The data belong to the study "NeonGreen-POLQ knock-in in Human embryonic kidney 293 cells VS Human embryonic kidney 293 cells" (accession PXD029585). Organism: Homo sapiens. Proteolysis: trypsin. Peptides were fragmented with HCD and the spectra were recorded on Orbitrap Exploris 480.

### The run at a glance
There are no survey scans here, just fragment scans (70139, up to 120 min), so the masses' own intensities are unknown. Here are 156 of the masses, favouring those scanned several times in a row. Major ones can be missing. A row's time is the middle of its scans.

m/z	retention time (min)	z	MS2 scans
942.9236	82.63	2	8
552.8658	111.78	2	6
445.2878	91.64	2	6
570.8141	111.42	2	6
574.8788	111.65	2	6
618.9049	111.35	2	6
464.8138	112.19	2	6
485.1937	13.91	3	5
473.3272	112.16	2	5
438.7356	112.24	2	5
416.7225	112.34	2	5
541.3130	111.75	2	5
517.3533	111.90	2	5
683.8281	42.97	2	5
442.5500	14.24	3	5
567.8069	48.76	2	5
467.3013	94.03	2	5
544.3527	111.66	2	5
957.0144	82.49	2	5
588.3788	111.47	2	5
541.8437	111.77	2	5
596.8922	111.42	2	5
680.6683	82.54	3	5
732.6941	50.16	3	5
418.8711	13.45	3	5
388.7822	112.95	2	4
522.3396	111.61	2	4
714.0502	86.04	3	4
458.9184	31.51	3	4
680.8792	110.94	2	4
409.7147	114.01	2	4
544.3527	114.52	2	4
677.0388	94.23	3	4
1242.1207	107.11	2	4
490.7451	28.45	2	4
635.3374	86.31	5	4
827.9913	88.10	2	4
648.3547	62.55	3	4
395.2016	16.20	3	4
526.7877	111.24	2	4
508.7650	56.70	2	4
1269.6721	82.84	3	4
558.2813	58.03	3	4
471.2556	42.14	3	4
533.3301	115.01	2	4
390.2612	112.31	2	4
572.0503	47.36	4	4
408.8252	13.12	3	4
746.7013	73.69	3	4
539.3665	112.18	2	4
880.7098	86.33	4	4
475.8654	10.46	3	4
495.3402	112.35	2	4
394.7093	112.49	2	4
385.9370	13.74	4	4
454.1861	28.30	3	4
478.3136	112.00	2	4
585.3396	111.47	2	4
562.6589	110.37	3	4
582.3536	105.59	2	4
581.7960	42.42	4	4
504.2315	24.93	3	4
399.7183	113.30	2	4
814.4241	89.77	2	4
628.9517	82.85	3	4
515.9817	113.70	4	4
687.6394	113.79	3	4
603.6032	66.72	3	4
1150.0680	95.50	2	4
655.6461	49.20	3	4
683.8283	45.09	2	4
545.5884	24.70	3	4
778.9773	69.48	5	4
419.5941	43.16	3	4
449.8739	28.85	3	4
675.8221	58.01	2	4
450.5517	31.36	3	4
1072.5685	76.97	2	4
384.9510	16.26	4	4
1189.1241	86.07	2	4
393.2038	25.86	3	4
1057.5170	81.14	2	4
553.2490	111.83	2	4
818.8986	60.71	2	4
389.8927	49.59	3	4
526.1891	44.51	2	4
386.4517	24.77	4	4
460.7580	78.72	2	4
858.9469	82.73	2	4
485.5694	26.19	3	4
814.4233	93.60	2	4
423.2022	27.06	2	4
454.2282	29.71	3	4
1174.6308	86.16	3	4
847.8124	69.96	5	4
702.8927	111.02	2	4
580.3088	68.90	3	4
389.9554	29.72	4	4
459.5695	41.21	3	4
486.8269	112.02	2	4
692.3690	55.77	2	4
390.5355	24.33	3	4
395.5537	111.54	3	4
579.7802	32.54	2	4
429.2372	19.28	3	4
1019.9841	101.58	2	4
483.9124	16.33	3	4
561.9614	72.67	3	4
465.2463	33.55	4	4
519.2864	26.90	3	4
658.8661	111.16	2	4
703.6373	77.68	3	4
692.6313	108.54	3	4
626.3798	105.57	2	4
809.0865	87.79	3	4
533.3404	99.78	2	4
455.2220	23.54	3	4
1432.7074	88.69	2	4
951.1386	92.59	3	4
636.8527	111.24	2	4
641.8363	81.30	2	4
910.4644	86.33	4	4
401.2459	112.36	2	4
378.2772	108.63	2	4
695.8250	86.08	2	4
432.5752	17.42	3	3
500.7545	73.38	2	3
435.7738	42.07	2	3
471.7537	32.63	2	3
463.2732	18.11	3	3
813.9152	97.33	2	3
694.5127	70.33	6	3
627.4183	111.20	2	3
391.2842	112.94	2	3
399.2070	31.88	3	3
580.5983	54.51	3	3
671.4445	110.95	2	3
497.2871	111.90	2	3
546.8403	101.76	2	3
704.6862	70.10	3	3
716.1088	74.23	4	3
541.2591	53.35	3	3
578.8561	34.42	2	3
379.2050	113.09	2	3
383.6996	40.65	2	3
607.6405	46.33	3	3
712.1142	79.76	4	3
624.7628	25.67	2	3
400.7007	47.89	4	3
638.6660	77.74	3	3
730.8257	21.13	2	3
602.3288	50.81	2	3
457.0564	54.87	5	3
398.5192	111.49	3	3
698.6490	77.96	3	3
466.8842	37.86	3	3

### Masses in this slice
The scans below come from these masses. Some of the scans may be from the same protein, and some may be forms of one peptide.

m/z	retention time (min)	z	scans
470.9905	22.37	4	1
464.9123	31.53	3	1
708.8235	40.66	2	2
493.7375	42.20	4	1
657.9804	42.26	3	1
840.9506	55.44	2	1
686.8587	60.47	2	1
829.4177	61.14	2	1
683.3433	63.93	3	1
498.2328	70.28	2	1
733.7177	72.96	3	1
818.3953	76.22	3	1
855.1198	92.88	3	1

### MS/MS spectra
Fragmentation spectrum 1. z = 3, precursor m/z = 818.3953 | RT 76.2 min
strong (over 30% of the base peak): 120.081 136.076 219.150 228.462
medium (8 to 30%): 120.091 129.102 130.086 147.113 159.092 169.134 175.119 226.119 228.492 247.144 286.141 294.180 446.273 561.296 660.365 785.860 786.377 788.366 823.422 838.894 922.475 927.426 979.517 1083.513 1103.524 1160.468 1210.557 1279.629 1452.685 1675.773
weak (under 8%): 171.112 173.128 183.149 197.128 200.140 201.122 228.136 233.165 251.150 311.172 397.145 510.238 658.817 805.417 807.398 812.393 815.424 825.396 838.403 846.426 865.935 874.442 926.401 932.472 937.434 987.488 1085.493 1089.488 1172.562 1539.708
Peaks accounted for: none made
Candidate sequences: none found

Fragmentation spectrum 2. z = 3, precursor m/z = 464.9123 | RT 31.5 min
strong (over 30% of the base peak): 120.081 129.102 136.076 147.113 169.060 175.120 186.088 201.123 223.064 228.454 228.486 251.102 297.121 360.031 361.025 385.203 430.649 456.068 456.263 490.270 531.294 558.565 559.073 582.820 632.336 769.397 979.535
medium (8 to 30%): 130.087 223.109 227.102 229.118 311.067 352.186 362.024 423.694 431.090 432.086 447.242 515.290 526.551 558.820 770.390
Peaks accounted for: y1 +R = 175.120, y4 +ELN = 531.294, y5 +T = 632.336, y6 +H = 769.397, y6^2 = 385.203, y8 +PL = 979.535, y8^2 = 490.270, y10^2 +GQ = 582.820, b2 +VE = 229.118, a2 = 201.123
Candidate sequences:
- VEGQPLHTELNR	0.99
Source protein: ALX homeobox protein 1 (ALX1, Q15699)

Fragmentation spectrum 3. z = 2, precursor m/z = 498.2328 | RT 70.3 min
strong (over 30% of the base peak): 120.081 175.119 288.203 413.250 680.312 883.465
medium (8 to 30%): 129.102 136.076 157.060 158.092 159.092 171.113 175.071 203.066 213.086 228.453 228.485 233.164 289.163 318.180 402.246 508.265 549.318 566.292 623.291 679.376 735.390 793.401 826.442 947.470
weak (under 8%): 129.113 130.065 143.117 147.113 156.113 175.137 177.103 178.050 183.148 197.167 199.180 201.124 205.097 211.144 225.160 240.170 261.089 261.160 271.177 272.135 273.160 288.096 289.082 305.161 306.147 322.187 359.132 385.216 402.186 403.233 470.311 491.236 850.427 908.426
Peaks accounted for: y1 +R = 175.119, y2 +F = 322.187, y3 +W = 508.265, y4 +D = 623.291, y5 +G = 680.312, y6 +I = 793.401, y7 +D = 908.426, b2 +SD = 203.066, y1-NH3 = 158.092, y2-NH3 = 305.161, y3-NH3 = 491.236, a2 = 175.071, int. GDW = 359.132, Imm-F = 120.081, Imm-R = 129.113, Imm-W = 159.092
Candidate sequences:
- SDIGDWFR	0.99
Source protein: Derlin-1 (DERL1, Q9BUN8)

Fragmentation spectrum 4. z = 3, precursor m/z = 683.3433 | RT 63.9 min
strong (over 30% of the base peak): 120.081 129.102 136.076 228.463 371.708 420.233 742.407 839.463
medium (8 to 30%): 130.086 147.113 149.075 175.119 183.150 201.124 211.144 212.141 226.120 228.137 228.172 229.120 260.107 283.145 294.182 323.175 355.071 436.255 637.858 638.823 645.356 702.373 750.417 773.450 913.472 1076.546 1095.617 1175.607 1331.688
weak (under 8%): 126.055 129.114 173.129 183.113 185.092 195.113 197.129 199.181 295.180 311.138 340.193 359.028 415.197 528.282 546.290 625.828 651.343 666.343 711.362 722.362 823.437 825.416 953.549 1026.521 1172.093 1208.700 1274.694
Peaks accounted for: y1 +K = 147.113, y2 +F = 294.182, y5 +NKD = 651.343, y6 +V = 750.417, y7 +Y = 913.472, y8 +Y = 1076.546, y9 +V = 1175.607, y10 +V = 1274.694, y11 +G = 1331.688, y11^2 = 666.343, b2 +MQ = 260.107, y1-H2O = 129.102, y1-NH3 = 130.086, Imm-F = 120.081, Imm-Y = 136.076
Candidate sequences:
- MQTENLGVVYYVNKDFK	0.99
Source protein: DnaJ homolog subfamily B member 14 (DNAJB14, Q8TBM8)
Likely also present: VKPTFSLPPQLPPPVNTSK, charge 3, m/z 683.06; its peaks: b2 = 228.172, y6 = 645.356, y7 = 742.407, y8 = 839.463, b10 = 1095.617, b11 = 1208.700

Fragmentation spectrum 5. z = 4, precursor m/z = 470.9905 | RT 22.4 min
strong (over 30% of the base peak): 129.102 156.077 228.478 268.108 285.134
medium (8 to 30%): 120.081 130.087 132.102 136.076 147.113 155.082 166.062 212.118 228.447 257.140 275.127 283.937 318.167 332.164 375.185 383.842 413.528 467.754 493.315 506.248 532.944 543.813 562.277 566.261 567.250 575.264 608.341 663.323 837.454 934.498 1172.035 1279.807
Peaks accounted for: y1 +K = 147.113, y4 +AFK = 493.315, y5 +D = 608.341, y8 +GAT = 837.454, y9 +P = 934.498, y9^2 = 467.754, y15^3 = 532.944, b2 +FH = 285.134, y1-H2O = 129.102, y1-NH3 = 130.087, a2 = 257.140, int. PDKNHA = 663.323, Imm-F = 120.081
Candidate sequences:
- FHPDKNHAPGATDAFKK	0.90
Source protein: DnaJ homolog subfamily B member 14 (DNAJB14, Q8TBM8)

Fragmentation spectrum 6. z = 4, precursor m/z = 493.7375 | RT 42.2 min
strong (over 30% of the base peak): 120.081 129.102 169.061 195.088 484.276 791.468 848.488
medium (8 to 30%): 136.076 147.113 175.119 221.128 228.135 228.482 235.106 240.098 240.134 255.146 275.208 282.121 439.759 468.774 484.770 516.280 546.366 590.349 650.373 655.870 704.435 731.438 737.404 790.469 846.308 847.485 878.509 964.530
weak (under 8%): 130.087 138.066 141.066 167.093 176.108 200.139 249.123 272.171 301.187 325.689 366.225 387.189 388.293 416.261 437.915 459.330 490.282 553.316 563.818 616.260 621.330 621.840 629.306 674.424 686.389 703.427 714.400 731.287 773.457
Peaks accounted for: y1 +K = 147.113, y2 +K = 275.208, y3 +L = 388.293, y4 +A = 459.330, y5 +S = 546.366, y6 +Q = 674.424, y7 +G = 731.438, y7^2 = 366.225, y8 +F = 878.509, y8^2 = 439.759, y9^2 +T = 490.282, y10^2 +F = 563.818, y11^2 +D = 621.330, b3 +KEE = 387.189, b5 +ND = 616.260, b6 +D = 731.287, b7 +D = 846.308, y1-H2O = 129.102, y1-NH3 = 130.087, b2-H2O = 240.134, Imm-F = 120.081
Candidate sequences:
- KEENDDDFTFGQSALKK	0.99
Source protein: S1 RNA-binding domain-containing protein 1 (SRBD1, Q8N5C6)

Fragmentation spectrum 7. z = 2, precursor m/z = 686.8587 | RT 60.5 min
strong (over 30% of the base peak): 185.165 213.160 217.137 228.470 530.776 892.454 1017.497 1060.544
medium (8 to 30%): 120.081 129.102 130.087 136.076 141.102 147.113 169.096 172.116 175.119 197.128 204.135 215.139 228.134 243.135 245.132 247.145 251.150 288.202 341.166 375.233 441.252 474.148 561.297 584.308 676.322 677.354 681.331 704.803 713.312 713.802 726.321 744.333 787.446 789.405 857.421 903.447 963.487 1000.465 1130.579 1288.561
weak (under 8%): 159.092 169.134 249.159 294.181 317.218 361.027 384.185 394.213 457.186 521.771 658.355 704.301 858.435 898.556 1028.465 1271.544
Peaks accounted for: y1 +R = 175.119, y2 +L = 288.202, y3 +S = 375.233, y5 +AD = 561.297, y6 +D = 676.322, y7 +L = 789.405, y8 +N = 903.447, y9 +N = 1017.497, y10 +I = 1130.579, b2 +EL = 243.135, b5 +INN = 584.308, y9-NH3 = 1000.465, a2 = 215.139
Candidate sequences:
- ELINNLDADSLR	0.99
Source protein: S1 RNA-binding domain-containing protein 1 (SRBD1, Q8N5C6)
Likely also present: LVVPASQCGSLIGK, charge 2, m/z 686.39; its peaks: y1 = 147.113, y2 = 204.135, b2 = 213.160, y3 = 317.218, y9 = 892.454, y10 = 963.487, y11 = 1060.544

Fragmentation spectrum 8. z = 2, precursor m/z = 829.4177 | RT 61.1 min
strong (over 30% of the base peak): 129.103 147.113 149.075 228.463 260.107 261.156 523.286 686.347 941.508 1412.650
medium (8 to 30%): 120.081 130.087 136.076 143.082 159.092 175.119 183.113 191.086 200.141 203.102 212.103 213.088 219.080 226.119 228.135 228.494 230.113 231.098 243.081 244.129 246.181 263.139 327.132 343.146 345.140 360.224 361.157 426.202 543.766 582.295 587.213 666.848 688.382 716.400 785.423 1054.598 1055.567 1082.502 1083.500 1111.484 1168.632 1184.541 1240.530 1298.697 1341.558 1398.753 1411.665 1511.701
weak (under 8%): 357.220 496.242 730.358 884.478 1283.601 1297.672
Relative to scan 4, this peptide measures about 390.19 Da lighter. Recurring here: scan 4's b2 and y1. Shifted by that mass: scan 4's y5 to 261.156 (y2 here), y6 to 360.224 (y3 here), y7 to 523.286 (y4 here), y8 to 686.347 (y5 here), y9 to 785.423 (y6 here).
Peaks accounted for: y1 +K = 147.113, y2 +N = 261.156, y3 +V = 360.224, y4 +Y = 523.286, y5 +Y = 686.347, y6 +V = 785.423, y7 +V = 884.478, y8 +G = 941.508, y9 +L = 1054.598, y10 +N = 1168.632, y11 +E = 1297.672, y12 +T = 1398.753, b2 +MQ = 260.107, b3 +T = 361.157, b13 = 1511.701, y1-H2O = 129.103, y1-NH3 = 130.087, y2-NH3 = 244.129, b2-NH3 = 243.081, b3-H2O = 343.146, b5-NH3 = 587.213, int. NL-CO = 200.141, int. TE-CO = 203.102, int. QT-H2O = 212.103, int. TE-H2O = 213.088, int. NL = 228.135, int. QT = 230.113, int. TE = 231.098, int. VY = 263.139, int. YY = 327.132, int. TEN = 345.140, int. VYY = 426.202, Imm-Y = 136.076
Candidate sequences:
- MQTENLGVVYYVNK	0.99
Source protein: DnaJ homolog subfamily B member 14 (DNAJB14, Q8TBM8)

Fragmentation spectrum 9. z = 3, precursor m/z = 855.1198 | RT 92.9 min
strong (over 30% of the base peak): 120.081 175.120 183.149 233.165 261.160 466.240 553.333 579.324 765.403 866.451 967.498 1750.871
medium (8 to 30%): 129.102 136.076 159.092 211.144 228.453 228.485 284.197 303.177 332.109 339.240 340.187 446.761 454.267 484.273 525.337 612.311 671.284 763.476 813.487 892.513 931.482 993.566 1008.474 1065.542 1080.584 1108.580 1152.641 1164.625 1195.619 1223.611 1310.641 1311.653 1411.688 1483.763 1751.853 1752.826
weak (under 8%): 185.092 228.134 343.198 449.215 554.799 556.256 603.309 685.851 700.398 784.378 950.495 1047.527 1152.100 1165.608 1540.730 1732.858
Peaks accounted for: y1 +R = 175.120, y2 +Q = 303.177, y3 +Y = 466.240, y4 +L = 579.324, y5 +W = 765.403, y6 +T = 866.451, y7 +T = 967.498, y8 +L = 1080.584, y9 +D = 1195.619, y10 +D = 1310.641, y11 +T = 1411.688, y12 +E = 1540.730, y14 +PL = 1750.871, y19^2 = 1152.100, b2 +IF = 261.160, b7 = 813.487, b13 = 1483.763, y3-NH3 = 449.215, y14-H2O = 1732.858, a2 = 233.165, int. PI-CO = 183.149, int. PI = 211.144, int. TDD = 332.109, int. PIK = 339.240, int. PLE = 340.187, int. KDV = 343.198, int. PIKD = 454.267, int. PIKDV = 553.333, int. PLETDD = 671.284, Imm-F = 120.081, Imm-Y = 136.076, Imm-W = 159.092, y10 iso1 = 1311.653
Candidate sequences:
- IFPIKDVPLETDDLTTWLYQR	0.99
Source protein: Acyl-CoA:lysophosphatidylglycerol acyltransferase 1 (LPGAT1, Q92604)

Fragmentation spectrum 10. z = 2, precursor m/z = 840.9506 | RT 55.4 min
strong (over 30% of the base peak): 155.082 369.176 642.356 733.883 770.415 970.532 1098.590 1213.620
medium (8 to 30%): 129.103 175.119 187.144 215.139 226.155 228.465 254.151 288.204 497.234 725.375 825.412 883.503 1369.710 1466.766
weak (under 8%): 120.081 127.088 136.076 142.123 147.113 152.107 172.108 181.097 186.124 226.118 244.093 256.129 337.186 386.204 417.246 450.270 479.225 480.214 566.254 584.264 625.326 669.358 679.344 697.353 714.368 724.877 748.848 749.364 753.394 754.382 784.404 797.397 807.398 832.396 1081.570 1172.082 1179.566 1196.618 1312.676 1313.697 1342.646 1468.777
Peaks accounted for: y1 +R = 175.119, y2 +L = 288.204, y3 +E = 417.246, y5 +PQ = 642.356, y6 +Q = 770.415, y7 +L = 883.503, y8 +S = 970.532, y9 +Q = 1098.590, y10 +D = 1213.620, y11 +V = 1312.676, y12 +G = 1369.710, y13 +P = 1466.766, y13^2 = 733.883, y14^2 +T = 784.404, b2 +LT = 215.139, y5-NH3 = 625.326, y6-NH3 = 753.394, y9-NH3 = 1081.570, y13-H2O^2 = 724.877, y13-NH3^2 = 725.375, b5-H2O = 450.270, a2 = 187.144, int. PG-CO = 127.088, int. PG = 155.082, int. QP = 226.118, int. DQ = 244.093, int. PGV = 254.151, int. TPG = 256.129, int. PGVD = 369.176, int. PGVDQ = 497.234, int. PGVDQS = 584.264
Candidate sequences:
- LTPGVDQSLQPQELR	0.99
Source protein: Solute carrier family 25 member 43 (SLC25A43, Q8WUT9)

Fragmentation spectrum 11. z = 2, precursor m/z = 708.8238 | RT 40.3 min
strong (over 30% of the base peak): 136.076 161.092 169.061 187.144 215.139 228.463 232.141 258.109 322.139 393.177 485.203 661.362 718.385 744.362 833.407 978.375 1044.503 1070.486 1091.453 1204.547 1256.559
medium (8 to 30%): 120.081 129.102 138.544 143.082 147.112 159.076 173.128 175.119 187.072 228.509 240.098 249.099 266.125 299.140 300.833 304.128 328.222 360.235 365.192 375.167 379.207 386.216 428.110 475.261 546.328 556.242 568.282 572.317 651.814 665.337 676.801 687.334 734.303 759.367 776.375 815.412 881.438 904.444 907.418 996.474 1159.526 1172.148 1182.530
Peaks accounted for: none made
Candidate sequences: not identified

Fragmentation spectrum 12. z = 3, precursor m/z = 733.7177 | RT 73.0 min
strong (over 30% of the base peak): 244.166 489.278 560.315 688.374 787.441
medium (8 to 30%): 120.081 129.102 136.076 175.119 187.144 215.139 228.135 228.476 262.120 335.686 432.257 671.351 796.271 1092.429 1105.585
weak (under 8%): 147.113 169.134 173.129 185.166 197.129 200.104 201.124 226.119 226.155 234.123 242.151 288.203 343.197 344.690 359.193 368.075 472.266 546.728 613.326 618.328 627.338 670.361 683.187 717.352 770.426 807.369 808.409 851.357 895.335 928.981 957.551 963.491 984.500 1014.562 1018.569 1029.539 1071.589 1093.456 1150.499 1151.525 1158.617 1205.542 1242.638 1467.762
Peaks accounted for: y1 +R = 175.119, y4 +SLN = 489.278, y5 +E = 618.328, y9 = 1018.569, y10 +S = 1105.585, y11 +H = 1242.638, y13 +PQ = 1467.762, y16^2 +IEF = 928.981, b2 +TI = 215.139, b3 +Q = 343.197, y17-NH3^2 = 984.500, b2-H2O = 197.129, a2 = 187.144, Imm-F = 120.081
Candidate sequences:
- TIQIEFPQHSSSLLESLNR	0.99
Source protein: Zinc finger and BTB domain-containing protein 9 (ZBTB9, Q96C00)

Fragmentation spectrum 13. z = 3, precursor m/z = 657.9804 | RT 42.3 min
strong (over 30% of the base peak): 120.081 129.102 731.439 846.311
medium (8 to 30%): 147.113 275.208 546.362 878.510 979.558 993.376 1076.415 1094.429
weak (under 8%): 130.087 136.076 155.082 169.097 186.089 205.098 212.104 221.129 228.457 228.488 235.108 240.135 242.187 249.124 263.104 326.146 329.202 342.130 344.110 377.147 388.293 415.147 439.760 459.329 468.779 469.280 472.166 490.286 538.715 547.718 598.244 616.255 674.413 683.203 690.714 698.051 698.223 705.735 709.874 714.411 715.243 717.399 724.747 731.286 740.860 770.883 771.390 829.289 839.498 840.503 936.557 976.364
The same neutral mass as scan 6, at another charge and at about the same time. The peaks in common include scan 6's y2, y3, y4, y5, y7, y8, y8^2 and y9^2.
Peaks accounted for: y1 +K = 147.113, y2 +K = 275.208, y3 +L = 388.293, y4 +A = 459.329, y5 +S = 546.362, y7 +GQ = 731.439, y8 +F = 878.510, y8^2 = 439.760, y9 +T = 979.558, y9^2 = 490.286, b5 = 616.255, b6 +D = 731.286, b7 +D = 846.311, b8 +F = 993.376, b9 +T = 1094.429, b9^2 = 547.718, y1-H2O = 129.102, y1-NH3 = 130.087, y6-NH3^2 = 329.202, y7-NH3 = 714.411, b2-H2O = 240.135, b5-H2O = 598.244, b7-NH3 = 829.289, b7-NH3^2 = 415.147, b9-H2O = 1076.415, b9-H2O^2 = 538.715, int. GQ = 186.089, int. FG = 205.098, int. FT-CO = 221.129, int. DF-CO = 235.108, int. LK = 242.187, int. FT = 249.124, int. DF = 263.104, Imm-F = 120.081
Candidate sequences:
- KEENDDDFTFGQSALKK	0.99
Source protein: S1 RNA-binding domain-containing protein 1 (SRBD1, Q8N5C6)

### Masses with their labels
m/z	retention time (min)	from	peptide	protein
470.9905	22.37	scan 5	FHPDKNHAPGATDAFKK	DNAJB14
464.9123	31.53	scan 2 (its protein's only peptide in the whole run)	VEGQPLHTELNR	ALX1 (rests on one peptide)
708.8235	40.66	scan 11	unassigned	-
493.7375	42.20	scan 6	KEENDDDFTFGQSALKK	SRBD1
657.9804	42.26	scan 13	KEENDDDFTFGQSALKK	SRBD1
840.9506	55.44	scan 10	LTPGVDQSLQPQELR	SLC25A43
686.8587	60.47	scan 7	ELINNLDADSLR	SRBD1
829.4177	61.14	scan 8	MQTENLGVVYYVNK	DNAJB14
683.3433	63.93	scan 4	MQTENLGVVYYVNKDFK	DNAJB14
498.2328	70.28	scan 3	SDIGDWFR	DERL1
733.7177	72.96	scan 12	TIQIEFPQHSSSLLESLNR	ZBTB9
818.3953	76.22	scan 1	unassigned	-
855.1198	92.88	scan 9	IFPIKDVPLETDDLTTWLYQR	LPGAT1

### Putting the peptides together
- Scans 4, 5 and 8: 3 peptides of DnaJ homolog subfamily B member 14 (DNAJB14, Q8TBM8). These scans cover residues 135-151 and 289-305 of its 379 residues.
- Scans 6, 7 and 13: 2 peptides of S1 RNA-binding domain-containing protein 1 (SRBD1, Q8N5C6). These scans cover residues 167-183 and 251-262 of its 995 residues.